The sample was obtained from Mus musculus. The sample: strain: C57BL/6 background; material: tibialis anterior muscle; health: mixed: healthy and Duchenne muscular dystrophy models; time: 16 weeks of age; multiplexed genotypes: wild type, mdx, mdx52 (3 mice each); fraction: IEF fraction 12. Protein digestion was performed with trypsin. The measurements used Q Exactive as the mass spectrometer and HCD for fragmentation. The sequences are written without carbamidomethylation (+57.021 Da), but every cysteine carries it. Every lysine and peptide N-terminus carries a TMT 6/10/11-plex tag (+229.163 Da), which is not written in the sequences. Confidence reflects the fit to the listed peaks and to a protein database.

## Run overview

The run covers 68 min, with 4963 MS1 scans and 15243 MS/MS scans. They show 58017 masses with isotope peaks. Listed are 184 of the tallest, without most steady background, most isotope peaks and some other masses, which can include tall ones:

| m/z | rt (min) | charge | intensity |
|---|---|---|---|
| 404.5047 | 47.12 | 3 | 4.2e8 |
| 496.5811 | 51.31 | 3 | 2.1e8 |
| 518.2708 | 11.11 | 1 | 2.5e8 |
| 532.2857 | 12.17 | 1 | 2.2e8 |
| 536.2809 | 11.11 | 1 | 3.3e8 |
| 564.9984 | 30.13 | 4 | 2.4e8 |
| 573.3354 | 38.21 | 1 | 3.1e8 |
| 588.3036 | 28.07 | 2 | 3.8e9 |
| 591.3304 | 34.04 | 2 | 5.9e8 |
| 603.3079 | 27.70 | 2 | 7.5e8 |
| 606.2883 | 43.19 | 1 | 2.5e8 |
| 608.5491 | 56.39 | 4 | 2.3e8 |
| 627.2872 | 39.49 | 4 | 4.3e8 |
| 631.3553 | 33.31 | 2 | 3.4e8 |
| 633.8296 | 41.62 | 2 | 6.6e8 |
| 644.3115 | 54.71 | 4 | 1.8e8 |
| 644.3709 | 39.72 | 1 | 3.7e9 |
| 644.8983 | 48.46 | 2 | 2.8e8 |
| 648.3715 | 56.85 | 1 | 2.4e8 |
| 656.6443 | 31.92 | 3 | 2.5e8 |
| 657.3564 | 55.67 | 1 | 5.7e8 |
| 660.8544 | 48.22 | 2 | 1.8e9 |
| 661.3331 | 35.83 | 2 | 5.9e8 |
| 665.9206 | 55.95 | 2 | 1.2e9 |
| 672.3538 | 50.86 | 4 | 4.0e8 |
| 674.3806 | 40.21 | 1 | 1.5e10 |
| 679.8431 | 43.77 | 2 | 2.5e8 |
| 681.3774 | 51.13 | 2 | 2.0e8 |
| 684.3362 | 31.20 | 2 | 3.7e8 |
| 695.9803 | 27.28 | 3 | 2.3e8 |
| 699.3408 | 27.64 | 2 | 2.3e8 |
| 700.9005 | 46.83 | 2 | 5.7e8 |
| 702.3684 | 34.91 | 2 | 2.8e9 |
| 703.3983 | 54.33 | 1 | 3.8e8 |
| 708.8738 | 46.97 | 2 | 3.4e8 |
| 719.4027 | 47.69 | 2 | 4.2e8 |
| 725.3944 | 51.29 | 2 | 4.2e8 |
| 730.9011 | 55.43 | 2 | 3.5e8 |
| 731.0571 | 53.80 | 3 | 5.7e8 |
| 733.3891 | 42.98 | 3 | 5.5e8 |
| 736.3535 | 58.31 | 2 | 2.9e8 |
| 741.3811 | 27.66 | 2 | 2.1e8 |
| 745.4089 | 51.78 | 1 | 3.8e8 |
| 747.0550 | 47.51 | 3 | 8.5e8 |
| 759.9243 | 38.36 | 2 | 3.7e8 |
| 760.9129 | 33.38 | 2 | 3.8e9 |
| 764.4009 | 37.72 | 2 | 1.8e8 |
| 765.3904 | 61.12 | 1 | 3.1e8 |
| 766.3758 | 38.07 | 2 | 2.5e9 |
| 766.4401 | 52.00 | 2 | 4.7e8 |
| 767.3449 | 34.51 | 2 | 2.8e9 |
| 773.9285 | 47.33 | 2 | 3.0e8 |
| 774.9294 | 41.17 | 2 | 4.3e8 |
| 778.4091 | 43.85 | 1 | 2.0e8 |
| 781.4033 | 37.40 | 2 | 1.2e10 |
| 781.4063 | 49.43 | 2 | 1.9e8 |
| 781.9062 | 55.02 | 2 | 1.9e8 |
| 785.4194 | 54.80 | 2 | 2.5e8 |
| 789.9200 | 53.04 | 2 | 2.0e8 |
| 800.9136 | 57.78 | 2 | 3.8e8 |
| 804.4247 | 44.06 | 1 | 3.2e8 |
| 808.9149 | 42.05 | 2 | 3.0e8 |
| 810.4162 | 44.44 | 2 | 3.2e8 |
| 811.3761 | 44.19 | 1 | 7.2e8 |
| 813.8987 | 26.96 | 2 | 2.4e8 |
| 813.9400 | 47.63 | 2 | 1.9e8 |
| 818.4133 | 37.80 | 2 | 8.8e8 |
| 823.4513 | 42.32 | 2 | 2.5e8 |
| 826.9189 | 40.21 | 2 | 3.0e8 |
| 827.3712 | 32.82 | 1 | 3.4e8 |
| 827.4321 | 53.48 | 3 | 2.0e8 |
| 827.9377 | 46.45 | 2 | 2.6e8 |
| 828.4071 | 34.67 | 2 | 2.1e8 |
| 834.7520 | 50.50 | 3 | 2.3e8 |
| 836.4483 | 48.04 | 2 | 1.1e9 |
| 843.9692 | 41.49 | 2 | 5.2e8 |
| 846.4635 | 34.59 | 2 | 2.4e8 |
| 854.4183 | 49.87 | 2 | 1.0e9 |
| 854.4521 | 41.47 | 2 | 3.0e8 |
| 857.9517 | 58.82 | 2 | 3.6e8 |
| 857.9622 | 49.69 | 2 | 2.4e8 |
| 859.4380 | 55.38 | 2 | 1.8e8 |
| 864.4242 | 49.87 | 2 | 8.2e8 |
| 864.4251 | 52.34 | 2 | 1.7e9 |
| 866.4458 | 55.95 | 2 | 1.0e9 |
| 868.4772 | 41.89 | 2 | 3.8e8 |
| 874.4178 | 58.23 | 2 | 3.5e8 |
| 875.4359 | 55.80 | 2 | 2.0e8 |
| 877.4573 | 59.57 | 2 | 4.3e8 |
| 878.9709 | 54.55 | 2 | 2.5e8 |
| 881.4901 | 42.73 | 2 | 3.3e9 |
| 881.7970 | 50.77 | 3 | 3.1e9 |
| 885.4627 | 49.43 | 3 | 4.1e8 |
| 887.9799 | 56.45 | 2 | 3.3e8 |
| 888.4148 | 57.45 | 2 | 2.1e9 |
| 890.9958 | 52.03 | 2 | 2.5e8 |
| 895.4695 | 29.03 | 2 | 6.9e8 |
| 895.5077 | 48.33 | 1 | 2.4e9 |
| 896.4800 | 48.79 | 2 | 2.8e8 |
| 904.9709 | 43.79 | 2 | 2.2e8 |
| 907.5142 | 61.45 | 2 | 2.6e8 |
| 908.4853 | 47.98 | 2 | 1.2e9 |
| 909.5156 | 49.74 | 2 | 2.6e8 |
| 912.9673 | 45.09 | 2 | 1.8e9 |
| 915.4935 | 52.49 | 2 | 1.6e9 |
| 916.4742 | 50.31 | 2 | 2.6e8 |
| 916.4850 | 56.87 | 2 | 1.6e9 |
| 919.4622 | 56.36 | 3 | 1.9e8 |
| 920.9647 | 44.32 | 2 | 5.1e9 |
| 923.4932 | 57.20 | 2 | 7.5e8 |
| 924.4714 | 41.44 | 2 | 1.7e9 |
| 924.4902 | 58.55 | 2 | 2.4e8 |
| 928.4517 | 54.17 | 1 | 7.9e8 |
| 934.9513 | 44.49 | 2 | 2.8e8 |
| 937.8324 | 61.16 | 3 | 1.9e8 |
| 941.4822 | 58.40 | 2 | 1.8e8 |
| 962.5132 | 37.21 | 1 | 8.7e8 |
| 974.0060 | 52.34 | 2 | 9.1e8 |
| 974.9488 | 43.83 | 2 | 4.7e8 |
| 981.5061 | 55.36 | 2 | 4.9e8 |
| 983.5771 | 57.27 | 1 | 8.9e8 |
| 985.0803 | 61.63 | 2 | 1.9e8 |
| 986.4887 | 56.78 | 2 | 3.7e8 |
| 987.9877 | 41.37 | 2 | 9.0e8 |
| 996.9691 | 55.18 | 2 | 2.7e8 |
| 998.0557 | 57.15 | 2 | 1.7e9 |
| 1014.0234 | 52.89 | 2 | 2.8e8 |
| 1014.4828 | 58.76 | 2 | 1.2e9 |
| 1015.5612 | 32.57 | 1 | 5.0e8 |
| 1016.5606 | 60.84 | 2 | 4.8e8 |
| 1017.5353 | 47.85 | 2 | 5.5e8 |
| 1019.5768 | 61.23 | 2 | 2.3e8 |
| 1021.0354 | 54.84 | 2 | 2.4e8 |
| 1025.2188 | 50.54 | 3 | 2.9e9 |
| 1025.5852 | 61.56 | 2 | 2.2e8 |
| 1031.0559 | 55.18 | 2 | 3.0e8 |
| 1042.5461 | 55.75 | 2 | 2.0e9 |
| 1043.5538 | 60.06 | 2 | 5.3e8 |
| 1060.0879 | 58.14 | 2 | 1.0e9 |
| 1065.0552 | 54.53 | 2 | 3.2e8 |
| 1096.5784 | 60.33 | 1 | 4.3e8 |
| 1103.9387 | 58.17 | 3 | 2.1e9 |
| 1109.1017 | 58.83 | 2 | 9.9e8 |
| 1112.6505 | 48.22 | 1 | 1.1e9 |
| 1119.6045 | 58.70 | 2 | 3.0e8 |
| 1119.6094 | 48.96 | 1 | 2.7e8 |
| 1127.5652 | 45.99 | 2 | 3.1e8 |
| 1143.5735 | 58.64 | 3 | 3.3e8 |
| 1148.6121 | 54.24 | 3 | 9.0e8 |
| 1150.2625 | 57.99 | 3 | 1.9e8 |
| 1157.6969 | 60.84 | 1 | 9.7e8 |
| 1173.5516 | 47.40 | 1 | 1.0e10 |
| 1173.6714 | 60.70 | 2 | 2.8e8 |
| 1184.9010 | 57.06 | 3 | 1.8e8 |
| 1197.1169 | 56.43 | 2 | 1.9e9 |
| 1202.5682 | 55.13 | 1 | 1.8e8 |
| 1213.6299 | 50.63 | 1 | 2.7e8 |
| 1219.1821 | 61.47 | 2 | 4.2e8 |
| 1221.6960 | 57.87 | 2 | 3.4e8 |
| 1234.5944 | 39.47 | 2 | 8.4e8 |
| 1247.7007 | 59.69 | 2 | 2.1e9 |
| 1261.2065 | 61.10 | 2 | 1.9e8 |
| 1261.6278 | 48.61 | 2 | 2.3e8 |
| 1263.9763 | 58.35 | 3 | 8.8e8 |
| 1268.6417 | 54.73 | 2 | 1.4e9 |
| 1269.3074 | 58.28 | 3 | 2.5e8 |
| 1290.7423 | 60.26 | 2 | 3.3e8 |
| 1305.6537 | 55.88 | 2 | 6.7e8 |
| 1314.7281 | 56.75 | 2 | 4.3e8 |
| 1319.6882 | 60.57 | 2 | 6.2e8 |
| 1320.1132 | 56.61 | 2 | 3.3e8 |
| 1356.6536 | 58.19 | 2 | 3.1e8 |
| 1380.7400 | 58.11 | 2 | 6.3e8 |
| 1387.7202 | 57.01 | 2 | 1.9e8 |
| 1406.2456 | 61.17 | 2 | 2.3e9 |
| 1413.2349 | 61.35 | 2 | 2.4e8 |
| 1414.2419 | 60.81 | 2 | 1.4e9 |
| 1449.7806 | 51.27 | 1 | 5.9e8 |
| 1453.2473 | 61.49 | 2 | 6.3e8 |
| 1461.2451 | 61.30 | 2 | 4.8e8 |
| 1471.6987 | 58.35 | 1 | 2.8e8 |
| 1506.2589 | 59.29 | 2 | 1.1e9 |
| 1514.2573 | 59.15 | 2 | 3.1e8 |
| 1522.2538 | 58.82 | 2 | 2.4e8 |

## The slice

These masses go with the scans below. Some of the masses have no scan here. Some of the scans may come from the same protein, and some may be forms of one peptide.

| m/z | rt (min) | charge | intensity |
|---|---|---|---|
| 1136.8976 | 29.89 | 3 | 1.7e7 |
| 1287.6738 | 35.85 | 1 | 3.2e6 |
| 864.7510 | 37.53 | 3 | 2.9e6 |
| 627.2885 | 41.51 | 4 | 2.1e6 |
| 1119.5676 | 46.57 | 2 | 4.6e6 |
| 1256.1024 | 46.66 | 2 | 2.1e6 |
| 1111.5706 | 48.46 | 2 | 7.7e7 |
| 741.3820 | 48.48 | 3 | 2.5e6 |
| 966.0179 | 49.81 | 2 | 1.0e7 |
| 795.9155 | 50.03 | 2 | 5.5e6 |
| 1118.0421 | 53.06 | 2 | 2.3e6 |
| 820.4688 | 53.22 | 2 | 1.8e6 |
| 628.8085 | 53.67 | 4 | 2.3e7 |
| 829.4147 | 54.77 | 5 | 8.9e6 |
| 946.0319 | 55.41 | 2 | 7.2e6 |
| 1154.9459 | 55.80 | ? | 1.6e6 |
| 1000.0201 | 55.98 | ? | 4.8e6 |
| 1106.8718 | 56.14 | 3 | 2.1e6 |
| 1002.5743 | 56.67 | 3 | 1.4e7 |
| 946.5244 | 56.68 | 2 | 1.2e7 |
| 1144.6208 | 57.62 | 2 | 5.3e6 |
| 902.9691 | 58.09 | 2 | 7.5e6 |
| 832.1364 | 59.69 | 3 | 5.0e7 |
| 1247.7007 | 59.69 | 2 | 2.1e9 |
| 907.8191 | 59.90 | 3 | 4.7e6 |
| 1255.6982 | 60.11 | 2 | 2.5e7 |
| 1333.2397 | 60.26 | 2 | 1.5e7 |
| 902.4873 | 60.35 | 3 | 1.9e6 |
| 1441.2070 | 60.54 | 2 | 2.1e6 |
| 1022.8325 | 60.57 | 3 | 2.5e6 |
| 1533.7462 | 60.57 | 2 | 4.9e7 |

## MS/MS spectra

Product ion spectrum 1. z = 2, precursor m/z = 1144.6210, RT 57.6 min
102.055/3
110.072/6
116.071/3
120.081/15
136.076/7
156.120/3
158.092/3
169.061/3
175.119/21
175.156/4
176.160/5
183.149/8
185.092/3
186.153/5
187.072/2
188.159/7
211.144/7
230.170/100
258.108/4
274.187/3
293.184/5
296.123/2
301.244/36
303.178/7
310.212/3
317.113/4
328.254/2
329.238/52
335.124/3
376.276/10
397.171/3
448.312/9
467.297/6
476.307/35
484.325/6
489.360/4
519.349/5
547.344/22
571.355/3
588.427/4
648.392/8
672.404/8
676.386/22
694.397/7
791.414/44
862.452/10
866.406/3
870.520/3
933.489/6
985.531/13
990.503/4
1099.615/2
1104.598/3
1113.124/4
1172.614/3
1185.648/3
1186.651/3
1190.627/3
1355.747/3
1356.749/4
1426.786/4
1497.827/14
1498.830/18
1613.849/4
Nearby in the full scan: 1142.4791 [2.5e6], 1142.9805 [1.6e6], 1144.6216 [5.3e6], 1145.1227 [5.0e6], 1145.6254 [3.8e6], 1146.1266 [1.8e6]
Marked peaks:
mz,ion
175.12,y1
274.19,y2
484.33,y4
571.36,y5
672.40,y6
985.53,y9
1185.65,y11
1355.75,y13
1426.79,y14
1497.83,y15
329.24,b1
476.31,b2
547.34,b3
676.39,b4
791.41,b5
862.45,b6
933.49,b7
990.50,b8
1190.63,b10
158.09,y1-NH3
467.30,y4-NH3
1172.61,b10-H2O
301.24,a1
448.31,a2
519.35,a3
648.39,a4
183.15,internal LP-CO
185.09,internal PS
187.07,internal N(deam)A
211.14,internal LP
258.11,internal N(deam)AA
310.21,internal PLV
102.06,immonium E
120.08,immonium F
230.17,whole tag
1186.65,y11 13C
1498.83,y15 13C
Interpretation: VFAEN(deam)AAGLSLPSETSPLVR [almost certain, 99%]
Protein: Titin (Ttn, A2ASS6)

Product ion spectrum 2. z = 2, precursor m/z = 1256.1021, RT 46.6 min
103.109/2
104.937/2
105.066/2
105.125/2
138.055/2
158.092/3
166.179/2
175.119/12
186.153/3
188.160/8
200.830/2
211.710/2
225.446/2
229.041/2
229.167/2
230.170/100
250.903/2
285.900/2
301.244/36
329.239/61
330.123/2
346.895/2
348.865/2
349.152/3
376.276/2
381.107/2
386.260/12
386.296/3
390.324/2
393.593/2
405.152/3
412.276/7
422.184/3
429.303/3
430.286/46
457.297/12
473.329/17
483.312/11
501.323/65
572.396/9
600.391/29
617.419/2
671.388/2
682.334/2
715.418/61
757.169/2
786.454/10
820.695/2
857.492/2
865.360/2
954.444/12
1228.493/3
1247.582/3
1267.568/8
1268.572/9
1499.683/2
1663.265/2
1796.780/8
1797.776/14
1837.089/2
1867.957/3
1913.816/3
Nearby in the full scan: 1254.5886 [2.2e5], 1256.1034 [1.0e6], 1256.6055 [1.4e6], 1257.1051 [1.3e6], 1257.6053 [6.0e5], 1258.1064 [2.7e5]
Marked peaks:
mz,ion
175.12,y1
422.18,y3
682.33,y5
954.44,y8
1267.57,y11
1796.78,y17
329.24,b1
430.29,b2
501.32,b3
600.39,b4
715.42,b5
786.45,b6
857.49,b7
158.09,y1-NH3
405.15,y3-NH3
412.28,b2-H2O
483.31,b3-H2O
301.24,a1
473.33,a3
572.40,a4
1247.58,precursor-NH3²⁺
349.15,internal SNF
230.17,whole tag
1268.57,y11 13C
1797.78,y17 13C
Interpretation: VTAVN(deam)AAGNSEPSEASNFISCR [almost certain, 99%]
Protein: Titin (Ttn, A2ASS6)

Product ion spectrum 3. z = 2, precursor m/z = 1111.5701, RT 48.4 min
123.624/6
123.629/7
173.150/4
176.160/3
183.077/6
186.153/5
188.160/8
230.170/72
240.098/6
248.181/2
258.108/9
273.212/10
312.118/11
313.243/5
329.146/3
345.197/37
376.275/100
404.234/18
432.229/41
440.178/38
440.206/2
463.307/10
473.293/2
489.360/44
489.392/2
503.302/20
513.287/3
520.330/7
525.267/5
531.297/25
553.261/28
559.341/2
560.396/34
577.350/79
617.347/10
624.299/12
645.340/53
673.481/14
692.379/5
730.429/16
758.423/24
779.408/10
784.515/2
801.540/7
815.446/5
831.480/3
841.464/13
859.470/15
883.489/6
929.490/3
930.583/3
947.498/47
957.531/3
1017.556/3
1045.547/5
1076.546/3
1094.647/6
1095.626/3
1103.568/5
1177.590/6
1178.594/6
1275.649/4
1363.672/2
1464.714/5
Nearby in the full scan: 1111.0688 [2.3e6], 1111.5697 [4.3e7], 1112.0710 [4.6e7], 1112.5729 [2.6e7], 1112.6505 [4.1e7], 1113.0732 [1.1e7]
Marked peaks:
mz,ion
376.28,y1
463.31,y2
520.33,y3
577.35,y4
692.38,y5
779.41,y6
947.50,y8
1076.55,y9
1177.59,y10
1363.67,y11
1464.71,y12
345.20,b1
432.23,b2
531.30,b3
645.34,b4
758.42,b5
859.47,b6
1045.55,b7
1275.65,b9
559.34,y4-H2O
929.49,y8-H2O
513.29,b3-H2O
841.46,b6-H2O
404.23,a2
503.30,a3
617.35,a4
730.43,a5
831.48,a6
1017.56,a7
230.17,whole tag
1178.59,y10 13C
Interpretation: DSVNLTWTEPASDGGSK [almost certain, 99%]
Protein: Titin (Ttn, A2ASS6)

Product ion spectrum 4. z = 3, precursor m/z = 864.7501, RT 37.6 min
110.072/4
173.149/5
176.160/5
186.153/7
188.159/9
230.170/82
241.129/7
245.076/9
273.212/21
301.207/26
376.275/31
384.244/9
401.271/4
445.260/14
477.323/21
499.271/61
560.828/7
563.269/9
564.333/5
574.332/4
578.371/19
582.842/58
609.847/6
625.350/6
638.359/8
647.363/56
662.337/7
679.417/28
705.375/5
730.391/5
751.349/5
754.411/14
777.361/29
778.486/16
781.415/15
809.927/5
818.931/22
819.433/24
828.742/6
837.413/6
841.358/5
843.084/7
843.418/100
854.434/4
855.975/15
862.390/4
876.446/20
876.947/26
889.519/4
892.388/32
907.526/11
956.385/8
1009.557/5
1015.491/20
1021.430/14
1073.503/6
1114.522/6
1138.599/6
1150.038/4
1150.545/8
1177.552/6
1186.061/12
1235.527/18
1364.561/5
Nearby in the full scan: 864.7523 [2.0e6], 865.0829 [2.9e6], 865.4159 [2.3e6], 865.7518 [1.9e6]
Marked peaks:
mz,ion
376.28,y1
477.32,y2
578.37,y3
679.42,y4
778.49,y5
907.53,y6
582.84,y8²⁺
647.36,y9²⁺
754.41,y11²⁺
818.93,y12²⁺
876.45,y13²⁺
1015.49,y15²⁺
301.21,b1
563.27,b3
841.36,b5
956.39,b6
889.52,y6-H2O
445.26,y6-H2O²⁺
574.33,y8-NH3²⁺
638.36,y9-H2O²⁺
809.93,y12-H2O²⁺
384.24,b2-CH4SO
499.27,b3-CH4SO
662.34,b4-CH4SO
777.36,b5-CH4SO
892.39,b6-CH4SO
1021.43,b7-CH4SO
1235.53,b9-CH4SO
1364.56,b10-CH4SO
273.21,a1
843.42,precursor-CH4SO³⁺
245.08,internal DE
230.17,whole tag
819.43,y12²⁺ 13C
876.95,y13²⁺ 13C
Interpretation: AM(ox)N(deam)YDDEVDETREVTTTK [almost certain, 99%]
Protein: Titin (Ttn, A2ASS6)

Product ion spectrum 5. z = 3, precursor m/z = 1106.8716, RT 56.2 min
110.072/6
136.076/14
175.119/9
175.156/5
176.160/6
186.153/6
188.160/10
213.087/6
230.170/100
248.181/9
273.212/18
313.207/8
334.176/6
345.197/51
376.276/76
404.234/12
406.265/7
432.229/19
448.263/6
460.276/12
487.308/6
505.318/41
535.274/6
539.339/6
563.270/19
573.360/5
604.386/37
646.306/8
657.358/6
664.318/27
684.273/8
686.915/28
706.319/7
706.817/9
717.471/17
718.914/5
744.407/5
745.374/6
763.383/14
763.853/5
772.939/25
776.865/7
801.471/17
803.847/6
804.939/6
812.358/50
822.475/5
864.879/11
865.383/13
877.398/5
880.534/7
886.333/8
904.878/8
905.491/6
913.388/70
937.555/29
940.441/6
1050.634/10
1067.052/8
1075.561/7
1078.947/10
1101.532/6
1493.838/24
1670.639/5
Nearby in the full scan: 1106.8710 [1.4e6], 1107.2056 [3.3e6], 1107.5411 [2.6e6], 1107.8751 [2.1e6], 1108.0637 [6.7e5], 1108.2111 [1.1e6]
Marked peaks:
mz,ion
376.28,y1
505.32,y2
604.39,y3
717.47,y4
880.53,y5
937.56,y6
1050.63,y7
718.91,y11²⁺
1493.84,y12
804.94,y13²⁺
345.20,b1
432.23,b2
563.27,b3
664.32,b4
763.38,b5
706.32,b9²⁺
812.36,b11²⁺
913.39,b13²⁺
487.31,y2-H2O
460.28,y6-H2O²⁺
573.36,y8-H2O²⁺
646.31,b4-H2O
745.37,b5-H2O
803.85,b11-NH3²⁺
904.88,b13-NH3²⁺
404.23,a2
535.27,a3
213.09,internal PD
334.18,internal IGY
136.08,immonium Y
230.17,whole tag
706.82,b9²⁺ 13C
Interpretation: DSMTVCW(diox)NRPDSDGGSEIIGYIVEK [highly likely, 85%]
Protein: Titin (Ttn, A2ASS6)

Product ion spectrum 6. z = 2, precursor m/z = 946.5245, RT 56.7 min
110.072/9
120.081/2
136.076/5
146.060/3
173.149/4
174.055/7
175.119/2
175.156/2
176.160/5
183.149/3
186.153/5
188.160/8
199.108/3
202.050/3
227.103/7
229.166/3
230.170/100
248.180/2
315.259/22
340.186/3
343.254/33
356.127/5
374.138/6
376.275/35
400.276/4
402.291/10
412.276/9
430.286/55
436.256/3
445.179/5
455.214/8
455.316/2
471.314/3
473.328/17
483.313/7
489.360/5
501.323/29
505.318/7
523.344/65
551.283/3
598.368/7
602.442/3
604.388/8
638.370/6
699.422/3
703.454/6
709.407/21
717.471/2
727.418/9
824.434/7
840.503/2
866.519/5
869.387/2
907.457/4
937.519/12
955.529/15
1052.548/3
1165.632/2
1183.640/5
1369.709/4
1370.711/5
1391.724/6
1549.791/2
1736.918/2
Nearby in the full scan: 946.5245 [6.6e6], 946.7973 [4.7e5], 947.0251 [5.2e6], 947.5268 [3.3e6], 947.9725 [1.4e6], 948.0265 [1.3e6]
Marked peaks:
mz,ion
376.28,y1
523.34,y2
638.37,y3
709.41,y4
824.43,y5
937.52,y6
1052.55,y7
1165.63,y8
1391.72,y10
1549.79,y12
343.25,b1
430.29,b2
501.32,b3
727.42,b5
840.50,b6
955.53,b7
1183.64,b9
1369.71,b11
412.28,b2-H2O
483.31,b3-H2O
315.26,a1
402.29,a2
473.33,a3
699.42,a5
199.11,internal PE-CO
227.10,internal PE
340.19,internal PEL
455.21,internal PELD
120.08,immonium F
230.17,whole tag
1370.71,b11 13C
Interpretation: LSAPELDIDAN(deam)FK [almost certain, 99%]
Protein: Titin (Ttn, A2ASS6)

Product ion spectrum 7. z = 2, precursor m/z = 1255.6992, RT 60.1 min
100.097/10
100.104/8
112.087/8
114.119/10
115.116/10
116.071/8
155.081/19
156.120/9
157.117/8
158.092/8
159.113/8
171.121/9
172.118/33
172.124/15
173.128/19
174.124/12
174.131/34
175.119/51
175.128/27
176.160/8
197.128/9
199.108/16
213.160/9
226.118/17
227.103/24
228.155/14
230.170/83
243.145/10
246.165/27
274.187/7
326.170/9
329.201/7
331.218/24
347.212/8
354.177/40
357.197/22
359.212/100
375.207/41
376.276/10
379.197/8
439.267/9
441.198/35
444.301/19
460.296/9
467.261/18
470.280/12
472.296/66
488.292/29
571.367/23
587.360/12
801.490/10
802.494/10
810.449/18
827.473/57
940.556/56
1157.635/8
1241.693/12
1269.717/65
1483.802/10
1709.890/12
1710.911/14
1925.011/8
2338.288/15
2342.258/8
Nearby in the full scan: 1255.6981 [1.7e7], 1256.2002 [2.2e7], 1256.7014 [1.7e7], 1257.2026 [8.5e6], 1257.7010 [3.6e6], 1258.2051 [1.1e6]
Marked peaks: none
Interpretation: unknown

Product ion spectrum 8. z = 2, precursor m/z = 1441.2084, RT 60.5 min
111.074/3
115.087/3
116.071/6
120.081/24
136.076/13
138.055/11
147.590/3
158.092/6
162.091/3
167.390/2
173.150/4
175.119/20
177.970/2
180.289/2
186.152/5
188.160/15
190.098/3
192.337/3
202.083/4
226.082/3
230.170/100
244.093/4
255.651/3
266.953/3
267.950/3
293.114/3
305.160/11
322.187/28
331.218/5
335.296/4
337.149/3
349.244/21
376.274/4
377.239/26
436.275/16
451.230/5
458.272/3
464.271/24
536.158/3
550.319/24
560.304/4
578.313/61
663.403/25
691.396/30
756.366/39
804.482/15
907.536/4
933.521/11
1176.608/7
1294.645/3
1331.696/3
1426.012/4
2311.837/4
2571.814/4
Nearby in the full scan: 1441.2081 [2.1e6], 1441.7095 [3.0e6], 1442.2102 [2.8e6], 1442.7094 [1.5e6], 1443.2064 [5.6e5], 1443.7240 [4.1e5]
Marked peaks:
mz,ion
175.12,y1
322.19,y2
451.23,y3
756.37,y6
377.24,b1
464.27,b2
578.31,b3
691.40,b4
804.48,b5
933.52,b6
1176.61,b8
158.09,y1-NH3
305.16,y2-NH3
560.30,b3-H2O
349.24,a1
436.28,a2
550.32,a3
663.40,a4
202.08,internal SN
226.08,internal EN-H2O
244.09,internal EN
293.11,internal YE
120.08,immonium F
136.08,immonium Y
230.17,whole tag
Interpretation: FSNILENEFTVSGLTEDAAYEFR [almost certain, 99%]
Protein: Titin (Ttn, A2ASS6)

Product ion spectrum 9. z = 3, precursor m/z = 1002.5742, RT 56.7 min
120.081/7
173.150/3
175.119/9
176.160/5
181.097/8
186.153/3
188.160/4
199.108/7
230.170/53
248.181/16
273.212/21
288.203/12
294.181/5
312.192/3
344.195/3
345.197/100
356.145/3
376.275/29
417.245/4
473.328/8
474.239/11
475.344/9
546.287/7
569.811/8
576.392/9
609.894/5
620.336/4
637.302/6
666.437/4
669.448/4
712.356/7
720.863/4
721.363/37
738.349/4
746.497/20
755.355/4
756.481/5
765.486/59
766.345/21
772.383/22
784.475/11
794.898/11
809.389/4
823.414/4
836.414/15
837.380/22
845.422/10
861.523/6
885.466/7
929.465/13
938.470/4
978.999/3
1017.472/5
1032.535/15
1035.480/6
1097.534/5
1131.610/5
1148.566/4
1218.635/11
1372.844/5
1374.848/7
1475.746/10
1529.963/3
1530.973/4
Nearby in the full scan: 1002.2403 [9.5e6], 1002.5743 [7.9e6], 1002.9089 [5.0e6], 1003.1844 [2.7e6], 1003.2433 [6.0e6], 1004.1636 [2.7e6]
Marked peaks:
mz,ion
376.28,y1
475.34,y2
576.39,y3
746.50,y5
861.52,y6
609.89,y7²⁺
666.44,y8²⁺
1529.96,y10
765.49,y10²⁺
345.20,b1
474.24,b2
637.30,b3
766.35,b4
837.38,b5
1035.48,b7
1148.57,b8
1475.75,b11
756.48,y10-H2O²⁺
1017.47,b7-H2O
738.35,a4
809.39,a5
181.10,internal PT-H2O
199.11,internal PT
294.18,internal PTI-H2O
312.19,internal PTI
669.45,internal PTIK
784.48,internal PTIKD
230.17,whole tag
1530.97,y10 13C
Interpretation: DEYEAPTIVLDPTIKDGLTVK with an M+1 precursor [almost certain, 99%]
Protein: Titin (Ttn, A2ASS6)

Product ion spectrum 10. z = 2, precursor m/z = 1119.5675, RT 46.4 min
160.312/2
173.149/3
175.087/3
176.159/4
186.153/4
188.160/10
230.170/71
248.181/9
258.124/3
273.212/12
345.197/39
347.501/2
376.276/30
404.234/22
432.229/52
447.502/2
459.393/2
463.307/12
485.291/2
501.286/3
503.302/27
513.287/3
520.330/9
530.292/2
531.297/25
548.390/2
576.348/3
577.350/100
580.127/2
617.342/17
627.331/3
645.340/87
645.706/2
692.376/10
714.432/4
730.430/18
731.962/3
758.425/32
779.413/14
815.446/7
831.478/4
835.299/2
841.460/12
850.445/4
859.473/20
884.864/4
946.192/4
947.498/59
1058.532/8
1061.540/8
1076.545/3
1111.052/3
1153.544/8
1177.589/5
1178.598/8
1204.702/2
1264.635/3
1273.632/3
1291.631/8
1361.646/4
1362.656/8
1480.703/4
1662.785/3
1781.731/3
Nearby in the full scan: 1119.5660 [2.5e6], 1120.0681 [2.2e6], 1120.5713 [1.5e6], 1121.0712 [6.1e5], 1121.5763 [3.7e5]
Compared with scan 3, this peptide measures about 15.99 Da heavier. Shared peaks include scan 3's y2, y3, y4, y5, y6, y8, y9 and y10. Shifted by that mass: that scan's b7 to 1061.54, b9 to 1291.63, y12 to 1480.70.
Marked peaks:
mz,ion
376.28,y1
463.31,y2
520.33,y3
577.35,y4
692.38,y5
779.41,y6
850.45,y7
947.50,y8
1076.55,y9
1177.59,y10
1480.70,y12
345.20,b1
432.23,b2
531.30,b3
645.34,b4
758.43,b5
859.47,b6
1061.54,b7
1291.63,b9
1058.53,y9-H2O
1361.65,y11-H2O
513.29,b3-H2O
627.33,b4-H2O
841.46,b6-H2O
1273.63,b9-H2O
404.23,a2
503.30,a3
617.34,a4
730.43,a5
831.48,a6
1111.05,precursor-NH3²⁺
230.17,whole tag
Interpretation: DSVNLTW(ox)TEPASDGGSK [highly likely, 90%]
Protein: Titin (Ttn, A2ASS6)

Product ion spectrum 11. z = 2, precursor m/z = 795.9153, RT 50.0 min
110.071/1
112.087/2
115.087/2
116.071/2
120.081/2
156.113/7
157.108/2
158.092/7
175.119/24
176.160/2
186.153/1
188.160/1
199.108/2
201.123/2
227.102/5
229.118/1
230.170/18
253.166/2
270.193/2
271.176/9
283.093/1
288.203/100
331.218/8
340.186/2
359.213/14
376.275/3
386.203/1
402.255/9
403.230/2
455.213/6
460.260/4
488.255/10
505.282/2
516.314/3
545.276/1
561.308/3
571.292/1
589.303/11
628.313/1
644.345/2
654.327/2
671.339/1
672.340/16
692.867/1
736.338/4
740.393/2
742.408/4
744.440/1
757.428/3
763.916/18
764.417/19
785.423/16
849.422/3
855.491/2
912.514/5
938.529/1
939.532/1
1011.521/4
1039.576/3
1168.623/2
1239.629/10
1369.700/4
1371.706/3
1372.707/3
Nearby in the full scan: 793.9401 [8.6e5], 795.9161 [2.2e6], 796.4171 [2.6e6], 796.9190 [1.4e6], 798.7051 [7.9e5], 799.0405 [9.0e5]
Marked peaks:
mz,ion
175.12,y1
288.20,y2
403.23,y3
516.31,y4
742.41,y6
855.49,y7
359.21,b1
488.26,b2
589.30,b3
736.34,b4
849.42,b5
157.11,y1-H2O
158.09,y1-NH3
270.19,y2-H2O
271.18,y2-NH3
386.20,y3-NH3
938.53,y8-CH4SO
1039.58,y9-CH4SO
1168.62,y10-CH4SO
571.29,b3-H2O
672.34,b4-CH4SO
785.42,b5-CH4SO
1011.52,b7-CH4SO
1239.63,b9-CH4SO
331.22,a1
460.26,a2
561.31,a3
763.92,precursor-CH4SO²⁺
199.11,internal PE-CO
201.12,internal LD-CO
227.10,internal PE
229.12,internal LD
340.19,internal LPE
455.21,internal PELD
112.09,immonium R-NH3
230.17,whole tag
764.42,precursor-CH4SO²⁺ 13C
939.53,y8-CH4SO 13C
Interpretation: EQ(deam)TM(ox)LPELDLR [almost certain, 99%]
Protein: Titin (Ttn, A2ASS6)

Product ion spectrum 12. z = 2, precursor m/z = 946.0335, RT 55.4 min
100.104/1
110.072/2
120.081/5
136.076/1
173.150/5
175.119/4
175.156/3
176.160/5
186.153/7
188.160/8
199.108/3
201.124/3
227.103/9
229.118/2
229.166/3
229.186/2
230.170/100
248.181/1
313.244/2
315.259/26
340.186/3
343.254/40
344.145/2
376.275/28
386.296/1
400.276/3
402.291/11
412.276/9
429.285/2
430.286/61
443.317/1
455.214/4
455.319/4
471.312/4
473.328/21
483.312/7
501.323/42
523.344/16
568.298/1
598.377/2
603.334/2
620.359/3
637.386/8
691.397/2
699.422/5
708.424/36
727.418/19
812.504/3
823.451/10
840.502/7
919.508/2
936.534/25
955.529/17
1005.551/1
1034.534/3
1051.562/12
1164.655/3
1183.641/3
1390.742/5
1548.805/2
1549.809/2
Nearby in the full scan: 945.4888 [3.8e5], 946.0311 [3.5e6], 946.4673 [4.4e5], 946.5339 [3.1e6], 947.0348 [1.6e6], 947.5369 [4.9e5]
Compared with scan 6, the neutral mass is about 0.98 Da lighter. The peaks in common include that scan's b2, b3, b5, b6, b7, b9, y1 and y2. Moved by the same mass: that scan's y3 to 637.39, y4 to 708.42, y5 to 823.45, y6 to 936.53, y7 to 1051.56.
Marked peaks:
mz,ion
376.28,y1
523.34,y2
637.39,y3
708.42,y4
823.45,y5
936.53,y6
1051.56,y7
1164.66,y8
1390.74,y10
1548.81,y12
343.25,b1
430.29,b2
501.32,b3
598.38,b4
727.42,b5
840.50,b6
955.53,b7
1183.64,b9
620.36,y3-NH3
691.40,y4-NH3
919.51,y6-NH3
1034.53,y7-NH3
412.28,b2-H2O
483.31,b3-H2O
315.26,a1
402.29,a2
473.33,a3
699.42,a5
812.50,a6
199.11,internal PE-CO
201.12,internal LD-CO
227.10,internal PE
229.12,internal LD
340.19,internal PEL
344.15,internal DID
455.21,internal PELD
568.30,internal PELDI
120.08,immonium F
230.17,whole tag
1549.81,y12 13C
Interpretation: LSAPELDIDANFK [almost certain, 99%]
Protein: Titin (Ttn, A2ASS6)

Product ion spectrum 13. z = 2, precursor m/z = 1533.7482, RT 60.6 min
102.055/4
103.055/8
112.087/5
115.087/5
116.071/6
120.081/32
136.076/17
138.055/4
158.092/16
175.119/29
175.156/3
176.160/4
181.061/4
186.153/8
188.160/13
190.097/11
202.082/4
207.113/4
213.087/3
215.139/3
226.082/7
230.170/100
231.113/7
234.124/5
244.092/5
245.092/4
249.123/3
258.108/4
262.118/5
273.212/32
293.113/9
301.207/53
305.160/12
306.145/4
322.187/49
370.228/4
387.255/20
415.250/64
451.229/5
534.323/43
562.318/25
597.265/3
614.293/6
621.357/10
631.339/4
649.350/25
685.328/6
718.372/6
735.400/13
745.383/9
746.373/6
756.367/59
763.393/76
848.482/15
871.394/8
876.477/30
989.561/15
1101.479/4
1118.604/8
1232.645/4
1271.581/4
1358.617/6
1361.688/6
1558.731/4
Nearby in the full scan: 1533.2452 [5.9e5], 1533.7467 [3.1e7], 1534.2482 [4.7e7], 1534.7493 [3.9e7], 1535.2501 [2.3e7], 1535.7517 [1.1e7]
Relative to scan 8, the neutral mass is about 185.08 Da heavier. Recurring here: scan 8's y1, y2, y3 and y6. Shifted by that mass: that scan's b1 to 562.32 (b3 here), b2 to 649.35 (b4 here), b3 to 763.39 (b5 here), b4 to 876.48 (b6 here), b5 to 989.56 (b7 here).
Marked peaks:
mz,ion
175.12,y1
322.19,y2
451.23,y3
614.29,y4
685.33,y5
756.37,y6
871.39,y7
1101.48,y9
1271.58,y11
1358.62,y12
1558.73,y14
301.21,b1
415.25,b2
562.32,b3
649.35,b4
763.39,b5
876.48,b6
989.56,b7
1118.60,b8
1232.65,b9
1361.69,b10
158.09,y1-NH3
305.16,y2-NH3
597.27,y4-NH3
631.34,b4-H2O
745.38,b5-H2O
746.37,b5-NH3
273.21,a1
387.26,a2
534.32,a3
621.36,a4
735.40,a5
848.48,a6
202.08,internal SN
215.14,internal LT
226.08,internal EN-H2O
231.11,internal FT-H2O
234.12,internal NF-CO
244.09,internal EN
249.12,internal FT
258.11,internal DAA
262.12,internal NF
293.11,internal YE
306.15,internal AAY
102.06,immonium E
112.09,immonium R-NH3
120.08,immonium F
136.08,immonium Y
230.17,whole tag
Interpretation: ANFSNILENEFTVSGLTEDAAYEFR [almost certain, 99%]
Protein: Titin (Ttn, A2ASS6)

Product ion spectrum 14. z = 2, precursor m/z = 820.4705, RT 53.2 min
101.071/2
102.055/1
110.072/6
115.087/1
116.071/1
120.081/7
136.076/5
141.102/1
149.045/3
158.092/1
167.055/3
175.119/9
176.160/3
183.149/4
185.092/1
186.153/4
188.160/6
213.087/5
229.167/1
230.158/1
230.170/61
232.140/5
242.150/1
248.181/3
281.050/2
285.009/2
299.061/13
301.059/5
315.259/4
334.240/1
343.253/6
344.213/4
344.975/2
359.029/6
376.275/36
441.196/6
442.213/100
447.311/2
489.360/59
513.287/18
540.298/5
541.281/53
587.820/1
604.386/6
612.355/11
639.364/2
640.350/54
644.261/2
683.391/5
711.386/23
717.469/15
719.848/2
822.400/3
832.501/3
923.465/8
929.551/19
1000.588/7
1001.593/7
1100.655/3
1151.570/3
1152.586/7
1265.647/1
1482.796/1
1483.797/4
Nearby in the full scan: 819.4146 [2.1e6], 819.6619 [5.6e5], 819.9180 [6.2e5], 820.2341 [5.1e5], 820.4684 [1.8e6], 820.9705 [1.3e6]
Marked peaks:
mz,ion
376.28,y1
489.36,y2
604.39,y3
717.47,y4
832.50,y5
929.55,y6
1000.59,y7
442.21,b2
541.28,b3
640.35,b4
711.39,b5
923.47,b7
1151.57,b9
639.36,y10-H2O²⁺
513.29,a3
612.36,a4
683.39,a5
185.09,internal PD-CO
213.09,internal PD
441.20,internal PDLD
230.17,whole tag
1001.59,y7 13C
Interpretation: DD(-h2o)VVAPDLDLK [about even, 45%]; D(-h2o)DVVAPDLDLK [about even, 45%]
Protein: Titin (Ttn, A2ASS6)

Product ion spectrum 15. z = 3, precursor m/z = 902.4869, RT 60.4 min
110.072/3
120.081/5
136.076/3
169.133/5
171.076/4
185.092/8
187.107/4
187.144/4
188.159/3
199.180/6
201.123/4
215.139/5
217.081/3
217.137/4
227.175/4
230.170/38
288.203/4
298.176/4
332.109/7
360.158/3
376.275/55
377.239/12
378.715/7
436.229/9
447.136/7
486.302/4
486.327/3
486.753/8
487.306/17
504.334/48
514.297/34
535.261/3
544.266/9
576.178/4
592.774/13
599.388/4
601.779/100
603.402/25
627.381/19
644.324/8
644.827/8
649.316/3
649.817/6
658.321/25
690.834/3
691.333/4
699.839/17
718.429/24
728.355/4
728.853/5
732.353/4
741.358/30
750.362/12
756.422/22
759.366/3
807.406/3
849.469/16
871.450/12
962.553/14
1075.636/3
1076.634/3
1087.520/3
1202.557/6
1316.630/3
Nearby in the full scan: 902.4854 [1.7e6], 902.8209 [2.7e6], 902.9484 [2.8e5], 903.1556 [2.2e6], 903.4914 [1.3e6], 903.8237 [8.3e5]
Marked peaks:
mz,ion
376.28,y1
504.33,y2
603.40,y3
718.43,y4
849.47,y5
962.55,y6
1075.64,y7
377.24,b1
514.30,b2
627.38,b3
756.42,b4
378.72,b4²⁺
871.45,b5
436.23,b5²⁺
486.75,b6²⁺
1087.52,b7
544.27,b7²⁺
1202.56,b8
601.78,b8²⁺
658.32,b9²⁺
759.37,b11²⁺
487.31,y2-NH3
535.26,b7-H2O²⁺
592.77,b8-H2O²⁺
649.32,b9-H2O²⁺
699.84,b10-H2O²⁺
750.36,b11-H2O²⁺
486.30,a2
599.39,a3
187.14,internal LT-CO
199.18,internal LI-CO
215.14,internal LT
217.08,internal N(deam)T
227.18,internal LI
332.11,internal N(deam)TD
360.16,internal IMD
447.14,internal N(deam)TDD
110.07,immonium H
120.08,immonium F
230.17,whole tag
1076.63,y7 13C
Interpretation: FHIEN(deam)TDDLTTLIIMDVQK [almost certain, 99%]
Protein: Titin (Ttn, A2ASS6)

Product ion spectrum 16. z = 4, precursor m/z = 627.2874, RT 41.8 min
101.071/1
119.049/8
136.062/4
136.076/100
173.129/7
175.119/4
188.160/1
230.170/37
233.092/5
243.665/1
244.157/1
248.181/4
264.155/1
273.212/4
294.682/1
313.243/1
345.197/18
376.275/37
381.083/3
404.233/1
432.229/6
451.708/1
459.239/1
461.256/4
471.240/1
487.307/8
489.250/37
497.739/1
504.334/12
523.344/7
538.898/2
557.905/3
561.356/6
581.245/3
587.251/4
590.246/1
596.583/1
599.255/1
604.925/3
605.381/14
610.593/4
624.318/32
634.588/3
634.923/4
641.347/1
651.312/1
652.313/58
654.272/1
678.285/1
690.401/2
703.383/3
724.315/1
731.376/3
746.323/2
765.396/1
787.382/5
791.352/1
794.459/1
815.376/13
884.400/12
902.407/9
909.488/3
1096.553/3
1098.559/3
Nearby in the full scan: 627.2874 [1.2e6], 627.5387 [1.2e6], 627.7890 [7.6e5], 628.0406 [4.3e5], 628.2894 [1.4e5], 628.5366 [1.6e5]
Marked peaks:
mz,ion
376.28,y1
504.33,y2
605.38,y3
451.71,y6²⁺
746.32,y12²⁺
345.20,b1
432.23,b2
489.25,b3
652.31,b4
815.38,b5
902.41,b6
487.31,y2-NH3
244.16,y2-NH3²⁺
294.68,y3-NH3²⁺
587.25,y9-NH3²⁺
471.24,b3-H2O
884.40,b6-H2O
404.23,a2
461.26,a3
624.32,a4
787.38,a5
101.07,immonium Q
136.08,immonium Y
230.17,whole tag
Interpretation: DSGYYSLTAENSSGSDTQK and a calcium ion in place of two protons (+37.947 Da), position not fixed by the fragments [highly likely, 90%]
Protein: Titin (Ttn, A2ASS6)

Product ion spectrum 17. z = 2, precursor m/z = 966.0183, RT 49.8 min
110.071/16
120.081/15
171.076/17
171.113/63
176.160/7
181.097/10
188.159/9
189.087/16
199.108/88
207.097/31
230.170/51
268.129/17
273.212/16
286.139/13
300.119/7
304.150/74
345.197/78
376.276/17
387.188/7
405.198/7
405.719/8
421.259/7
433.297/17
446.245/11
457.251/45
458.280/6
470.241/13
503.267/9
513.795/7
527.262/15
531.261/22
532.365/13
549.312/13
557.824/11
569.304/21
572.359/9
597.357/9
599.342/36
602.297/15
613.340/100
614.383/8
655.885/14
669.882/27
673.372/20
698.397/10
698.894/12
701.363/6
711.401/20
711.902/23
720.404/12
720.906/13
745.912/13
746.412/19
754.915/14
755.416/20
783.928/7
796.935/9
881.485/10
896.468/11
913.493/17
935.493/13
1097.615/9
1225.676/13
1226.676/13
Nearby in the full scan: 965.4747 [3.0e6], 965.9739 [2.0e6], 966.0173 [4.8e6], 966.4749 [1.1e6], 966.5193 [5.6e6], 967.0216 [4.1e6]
Marked peaks:
mz,ion
207.10,y2
304.15,y3
405.20,y4
345.20,b1
458.28,b2
614.38,b3
913.49,b6
1097.62,b8
549.31,b8²⁺
1225.68,b9
613.34,b9²⁺
669.88,b10²⁺
720.40,b11²⁺
189.09,y2-H2O
286.14,y3-H2O
387.19,y4-H2O
597.36,b3-NH3
896.47,b6-NH3
711.40,b11-H2O²⁺
754.92,b12-H2O²⁺
171.11,internal TP-CO
181.10,internal TP-H2O
199.11,internal TP
300.12,internal PSD
230.17,whole tag
711.90,b11-H2O²⁺ 13C
720.91,b11²⁺ 13C
755.42,b12-H2O²⁺ 13C
1226.68,b9 13C
Interpretation: DIRPSDIAQITSTPTS [almost certain, 99%]
Protein: Titin (Ttn, A2ASS6)

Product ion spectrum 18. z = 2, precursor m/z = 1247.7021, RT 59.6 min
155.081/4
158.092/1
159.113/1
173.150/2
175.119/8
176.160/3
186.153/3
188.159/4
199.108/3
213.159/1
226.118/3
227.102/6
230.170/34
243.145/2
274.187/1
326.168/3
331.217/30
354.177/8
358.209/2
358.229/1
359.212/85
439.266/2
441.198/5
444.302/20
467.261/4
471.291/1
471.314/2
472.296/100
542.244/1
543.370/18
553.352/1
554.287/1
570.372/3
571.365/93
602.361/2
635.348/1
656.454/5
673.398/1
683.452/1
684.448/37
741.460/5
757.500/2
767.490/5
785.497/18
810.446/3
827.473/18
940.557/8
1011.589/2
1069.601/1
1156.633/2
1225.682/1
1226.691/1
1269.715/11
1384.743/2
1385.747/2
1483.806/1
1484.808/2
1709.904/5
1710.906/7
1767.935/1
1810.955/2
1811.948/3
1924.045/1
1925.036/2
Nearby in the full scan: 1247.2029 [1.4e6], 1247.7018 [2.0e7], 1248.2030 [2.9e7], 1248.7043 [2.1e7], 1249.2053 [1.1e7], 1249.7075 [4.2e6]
Marked peaks:
mz,ion
175.12,y1
274.19,y2
602.36,y5
673.40,y6
827.47,y8
940.56,y9
1069.60,y10
1156.63,y11
1269.72,y12
1384.74,y13
1483.81,y14
1709.90,y16
1810.96,y17
1924.05,y18
359.21,b1
472.30,b2
571.37,b3
684.45,b4
785.50,b5
1011.59,b7
1225.68,b9
158.09,y1-NH3
810.45,y8-NH3
553.35,b3-H2O
767.49,b5-H2O
331.22,a1
444.30,a2
543.37,a3
656.45,a4
757.50,a5
155.08,internal PG
199.11,internal TP
213.16,internal LV
226.12,internal PGA
227.10,internal PE
326.17,internal PEV
354.18,internal PGAQ
441.20,internal PEVD
467.26,internal PGAQI
230.17,whole tag
1226.69,b9 13C
1385.75,y13 13C
1484.81,y14 13C
1710.91,y16 13C
1811.95,y17 13C
1925.04,y18 13C
Interpretation: ELVITPEVDLSEIPGAQISVR [almost certain, 99%]
Protein: Titin (Ttn, A2ASS6)

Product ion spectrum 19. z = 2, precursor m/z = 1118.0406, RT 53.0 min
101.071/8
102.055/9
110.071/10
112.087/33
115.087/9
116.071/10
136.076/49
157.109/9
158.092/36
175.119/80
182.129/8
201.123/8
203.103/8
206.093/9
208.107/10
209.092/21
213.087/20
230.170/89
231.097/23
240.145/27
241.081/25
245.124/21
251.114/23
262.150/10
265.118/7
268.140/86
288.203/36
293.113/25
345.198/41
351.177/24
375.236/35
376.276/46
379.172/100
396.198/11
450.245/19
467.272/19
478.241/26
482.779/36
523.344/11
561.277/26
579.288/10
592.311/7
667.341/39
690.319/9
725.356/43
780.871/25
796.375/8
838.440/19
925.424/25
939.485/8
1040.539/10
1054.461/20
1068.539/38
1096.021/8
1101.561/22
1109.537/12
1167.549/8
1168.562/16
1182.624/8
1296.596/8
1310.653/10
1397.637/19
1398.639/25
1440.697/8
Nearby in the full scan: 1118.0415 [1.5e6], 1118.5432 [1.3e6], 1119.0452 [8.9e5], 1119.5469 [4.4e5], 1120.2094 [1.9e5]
Marked peaks:
mz,ion
175.12,y1
262.15,y2
375.24,y3
667.34,y5
796.38,y6
925.42,y7
1054.46,y8
1167.55,y9
1296.60,y10
1397.64,y11
725.36,b4
838.44,b5
939.49,b6
1310.65,b9
157.11,y1-H2O
158.09,y1-NH3
245.12,y2-NH3
690.32,y11-H2O²⁺
1109.54,precursor-NH3²⁺
101.07,immonium Q
102.06,immonium E
112.09,immonium R-NH3
136.08,immonium Y
230.17,whole tag
1398.64,y11 13C
Interpretation: QVTEITEIEEEYEISR with a potassium ion in place of a proton (+37.956 Da); the site is not settled [highly likely, 90%]
Protein: Titin (Ttn, A2ASS6)

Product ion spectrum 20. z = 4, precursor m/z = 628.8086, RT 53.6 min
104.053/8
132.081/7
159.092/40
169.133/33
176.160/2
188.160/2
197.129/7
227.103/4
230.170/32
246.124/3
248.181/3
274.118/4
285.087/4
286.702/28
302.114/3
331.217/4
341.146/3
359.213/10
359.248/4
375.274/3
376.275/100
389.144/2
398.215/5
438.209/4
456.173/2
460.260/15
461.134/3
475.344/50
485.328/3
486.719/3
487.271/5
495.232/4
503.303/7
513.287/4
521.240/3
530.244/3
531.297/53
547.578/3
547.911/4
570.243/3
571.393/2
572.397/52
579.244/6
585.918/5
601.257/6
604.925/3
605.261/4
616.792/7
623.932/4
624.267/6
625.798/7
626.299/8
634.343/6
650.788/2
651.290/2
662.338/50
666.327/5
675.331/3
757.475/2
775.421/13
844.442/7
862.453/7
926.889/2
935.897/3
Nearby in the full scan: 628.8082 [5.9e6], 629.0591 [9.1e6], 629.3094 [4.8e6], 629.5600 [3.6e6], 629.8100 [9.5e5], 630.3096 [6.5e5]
Marked peaks:
mz,ion
376.28,y1
475.34,y2
572.40,y3
286.70,y3²⁺
757.48,y6
625.80,y10²⁺
675.33,y11²⁺
359.21,b1
460.26,b2
531.30,b3
662.34,b4
775.42,b5
862.45,b6
359.25,y1-NH3
616.79,y10-H2O²⁺
666.33,y11-H2O²⁺
513.29,b3-H2O
844.44,b6-H2O
331.22,a1
503.30,a3
634.34,a4
169.13,internal VP-CO
197.13,internal VP
227.10,internal PE
246.12,internal SW-CO
274.12,internal SW
302.11,internal WD
341.15,internal PEN
389.14,internal SWD
104.05,immonium M
159.09,immonium W
230.17,whole tag
626.30,y10²⁺ 13C
Interpretation: ETAMLSWDVPENDGGAPVK plus a calcium ion in place of two protons (+37.947 Da), site not determined [highly likely, 90%]
Protein: Titin (Ttn, A2ASS6)

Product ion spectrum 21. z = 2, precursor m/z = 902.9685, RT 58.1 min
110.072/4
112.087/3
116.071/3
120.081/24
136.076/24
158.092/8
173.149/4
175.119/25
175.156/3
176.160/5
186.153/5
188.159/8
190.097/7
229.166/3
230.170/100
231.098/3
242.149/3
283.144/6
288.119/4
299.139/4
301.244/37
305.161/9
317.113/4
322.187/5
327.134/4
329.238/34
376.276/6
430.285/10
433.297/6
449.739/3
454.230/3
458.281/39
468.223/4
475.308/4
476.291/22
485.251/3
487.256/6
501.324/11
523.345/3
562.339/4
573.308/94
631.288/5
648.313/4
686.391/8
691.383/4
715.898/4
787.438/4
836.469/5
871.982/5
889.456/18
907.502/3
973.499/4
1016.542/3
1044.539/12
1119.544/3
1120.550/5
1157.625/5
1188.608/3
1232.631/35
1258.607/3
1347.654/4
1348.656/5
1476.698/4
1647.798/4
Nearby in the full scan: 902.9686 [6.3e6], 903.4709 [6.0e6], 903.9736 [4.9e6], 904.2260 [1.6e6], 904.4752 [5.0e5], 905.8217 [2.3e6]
Marked peaks:
mz,ion
175.12,y1
322.19,y2
485.25,y3
648.31,y4
889.46,y7
1119.54,y9
1232.63,y10
1347.65,y11
1476.70,y12
329.24,b1
458.28,b2
573.31,b3
686.39,b4
787.44,b5
973.50,b7
1044.54,b8
1157.63,b9
158.09,y1-NH3
305.16,y2-NH3
468.22,y3-NH3
631.29,y4-NH3
301.24,a1
430.29,a2
1016.54,a8
231.10,internal TE
242.15,internal GAI
288.12,internal TEG
299.14,internal YY-CO
327.13,internal YY
112.09,immonium R-NH3
120.08,immonium F
136.08,immonium Y
230.17,whole tag
1120.55,y9 13C
1348.66,y11 13C
Interpretation: VEN(deam)LTEGAIYYFR [almost certain, 99%]
Protein: Titin (Ttn, A2ASS6)

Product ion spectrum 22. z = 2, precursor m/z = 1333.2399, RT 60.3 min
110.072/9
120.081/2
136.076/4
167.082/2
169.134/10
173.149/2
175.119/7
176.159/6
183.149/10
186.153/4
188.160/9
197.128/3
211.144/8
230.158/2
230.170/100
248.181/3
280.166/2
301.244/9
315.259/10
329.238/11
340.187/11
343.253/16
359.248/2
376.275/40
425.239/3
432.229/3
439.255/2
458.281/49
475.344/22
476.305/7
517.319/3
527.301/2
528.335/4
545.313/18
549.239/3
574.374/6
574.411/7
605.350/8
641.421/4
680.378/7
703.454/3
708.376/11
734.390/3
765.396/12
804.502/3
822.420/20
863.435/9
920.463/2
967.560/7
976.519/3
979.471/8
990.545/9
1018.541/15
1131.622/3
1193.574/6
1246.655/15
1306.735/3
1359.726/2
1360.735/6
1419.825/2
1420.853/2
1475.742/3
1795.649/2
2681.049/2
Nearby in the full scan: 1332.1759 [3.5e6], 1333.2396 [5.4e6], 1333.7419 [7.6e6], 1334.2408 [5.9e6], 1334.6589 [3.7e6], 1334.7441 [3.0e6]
Marked peaks:
mz,ion
376.28,y1
475.34,y2
574.41,y3
703.45,y4
804.50,y5
967.56,y6
1306.74,y9
1419.83,y10
343.25,b1
458.28,b2
545.31,b3
708.38,b4
765.40,b5
822.42,b6
1018.54,b8
1131.62,b9
1246.66,b10
1359.73,b11
359.25,y1-NH3
527.30,b3-H2O
315.26,a1
517.32,a3
680.38,a4
990.55,a8
169.13,internal PV-CO
183.15,internal LP-CO
197.13,internal PV
211.14,internal LP
340.19,internal PLE
425.24,internal PVID
439.26,internal IDLP
136.08,immonium Y
230.17,whole tag
Interpretation: IDSYGGPVIDLPLEYTEVVK [almost certain, 99%]
Protein: Titin (Ttn, A2ASS6)

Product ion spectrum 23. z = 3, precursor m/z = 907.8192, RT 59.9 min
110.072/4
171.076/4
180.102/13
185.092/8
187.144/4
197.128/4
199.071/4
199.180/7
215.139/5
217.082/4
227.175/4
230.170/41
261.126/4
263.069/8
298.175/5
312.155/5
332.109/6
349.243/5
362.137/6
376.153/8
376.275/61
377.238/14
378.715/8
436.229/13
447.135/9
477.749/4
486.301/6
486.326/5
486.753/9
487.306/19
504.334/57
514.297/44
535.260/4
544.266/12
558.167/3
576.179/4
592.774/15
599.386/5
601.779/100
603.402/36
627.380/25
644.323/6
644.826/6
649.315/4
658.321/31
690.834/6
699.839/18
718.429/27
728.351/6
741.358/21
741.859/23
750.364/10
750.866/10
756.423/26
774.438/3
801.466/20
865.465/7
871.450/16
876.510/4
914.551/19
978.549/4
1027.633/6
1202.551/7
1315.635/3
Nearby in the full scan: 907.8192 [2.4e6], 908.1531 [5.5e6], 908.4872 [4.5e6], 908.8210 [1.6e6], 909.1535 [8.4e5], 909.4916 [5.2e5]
Relative to scan 15, this peptide measures about 16.00 Da heavier. The peaks in common include scan 15's b7²⁺, b8, b8²⁺, b9²⁺, y1, y2, y3 and y4. Shifted by that mass: scan 15's y5 to 865.47, y6 to 978.55.
Marked peaks:
mz,ion
376.28,y1
504.33,y2
603.40,y3
718.43,y4
865.47,y5
978.55,y6
377.24,b1
514.30,b2
627.38,b3
756.42,b4
378.72,b4²⁺
871.45,b5
436.23,b5²⁺
486.75,b6²⁺
544.27,b7²⁺
1202.55,b8
601.78,b8²⁺
1315.64,b9
658.32,b9²⁺
486.33,y2-H2O
487.31,y2-NH3
801.47,y5-CH4SO
914.55,y6-CH4SO
1027.63,y7-CH4SO
477.75,b6-H2O²⁺
535.26,b7-H2O²⁺
592.77,b8-H2O²⁺
649.32,b9-H2O²⁺
699.84,b10-H2O²⁺
750.36,b11-H2O²⁺
349.24,a1
486.30,a2
599.39,a3
187.14,internal LT-CO
197.13,internal LT-H2O
199.07,internal N(deam)T-H2O
199.18,internal LI-CO
215.14,internal LT
217.08,internal N(deam)T
227.18,internal LI
261.13,internal IM(ox)
263.07,internal M(ox)D
332.11,internal N(deam)TD
362.14,internal M(ox)DV
376.15,internal IM(ox)D
447.14,internal N(deam)TDD
110.07,immonium H
230.17,whole tag
750.87,b11-H2O²⁺ 13C
Interpretation: FHIEN(deam)TDDLTTLIIM(ox)DVQK [almost certain, 99%]
Protein: Titin (Ttn, A2ASS6)

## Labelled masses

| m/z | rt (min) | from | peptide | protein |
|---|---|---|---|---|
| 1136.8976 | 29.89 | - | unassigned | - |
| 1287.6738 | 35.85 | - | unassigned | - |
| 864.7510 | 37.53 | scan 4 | AM(ox)N(deam)YDDEVDETREVTTTK | Ttn |
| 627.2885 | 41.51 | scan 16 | DSGYYSLTAENSSGSDTQK with a calcium ion in place of two protons (+37.947 Da) (unlocalised) | Ttn |
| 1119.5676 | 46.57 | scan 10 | DSVNLTW(ox)TEPASDGGSK | Ttn |
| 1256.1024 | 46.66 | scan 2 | VTAVN(deam)AAGNSEPSEASNFISCR | Ttn |
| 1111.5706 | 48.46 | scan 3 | DSVNLTWTEPASDGGSK | Ttn |
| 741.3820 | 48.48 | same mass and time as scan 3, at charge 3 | DSVNLTWTEPASDGGSK | Ttn |
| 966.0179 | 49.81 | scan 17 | DIRPSDIAQITSTPTS | Ttn |
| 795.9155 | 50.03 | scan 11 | EQ(deam)TM(ox)LPELDLR | Ttn |
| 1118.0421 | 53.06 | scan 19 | QVTEITEIEEEYEISR plus a potassium ion in place of a proton (+37.956 Da), site not determined | Ttn |
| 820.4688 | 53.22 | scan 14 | DD(-h2o)VVAPDLDLK (site uncertain) | Ttn |
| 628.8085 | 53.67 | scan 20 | ETAMLSWDVPENDGGAPVK and a calcium ion in place of two protons (+37.947 Da), position not fixed by the fragments | Ttn |
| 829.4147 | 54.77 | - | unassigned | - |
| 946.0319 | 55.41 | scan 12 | LSAPELDIDANFK | Ttn |
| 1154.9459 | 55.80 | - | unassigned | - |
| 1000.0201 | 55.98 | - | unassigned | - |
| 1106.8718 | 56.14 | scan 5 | DSMTVCW(diox)NRPDSDGGSEIIGYIVEK | Ttn |
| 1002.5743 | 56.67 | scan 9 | DEYEAPTIVLDPTIKDGLTVK with an M+1 precursor | Ttn |
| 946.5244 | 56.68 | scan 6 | LSAPELDIDAN(deam)FK | Ttn |
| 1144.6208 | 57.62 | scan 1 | VFAEN(deam)AAGLSLPSETSPLVR | Ttn |
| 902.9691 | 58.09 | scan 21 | VEN(deam)LTEGAIYYFR | Ttn |
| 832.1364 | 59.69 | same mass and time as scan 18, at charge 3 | ELVITPEVDLSEIPGAQISVR | Ttn |
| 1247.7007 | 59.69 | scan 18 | ELVITPEVDLSEIPGAQISVR | Ttn |
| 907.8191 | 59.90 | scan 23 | FHIEN(deam)TDDLTTLIIM(ox)DVQK | Ttn |
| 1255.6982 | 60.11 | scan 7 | unassigned | - |
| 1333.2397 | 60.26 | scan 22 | IDSYGGPVIDLPLEYTEVVK | Ttn |
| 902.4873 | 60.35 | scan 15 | FHIEN(deam)TDDLTTLIIMDVQK | Ttn |
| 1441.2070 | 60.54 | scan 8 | FSNILENEFTVSGLTEDAAYEFR | Ttn |
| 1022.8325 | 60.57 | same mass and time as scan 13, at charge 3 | ANFSNILENEFTVSGLTEDAAYEFR | Ttn |
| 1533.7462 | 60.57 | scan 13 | ANFSNILENEFTVSGLTEDAAYEFR | Ttn |

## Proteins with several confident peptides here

- Scans 1, 2, 3, 4, 5, 6, 8, 9, 10, 11, 12, 13, 14, 15, 16, 17, 18, 19, 20, 21, 22 and 23: 19 peptides of Titin (Ttn, A2ASS6). These scans cover residues 20754-20772, 21764-21774, 22160-22180, 22208-22223, 22847-22857, 23195-23219, 25622-25646, 25965-25977, 27846-27865, 28081-28099, 28653-28672, 29345-29365, 30141-30153, 31104-31125, 32925-32941, 33010-33027, 34029-34044 and 35167-35185 of its 35213 residues.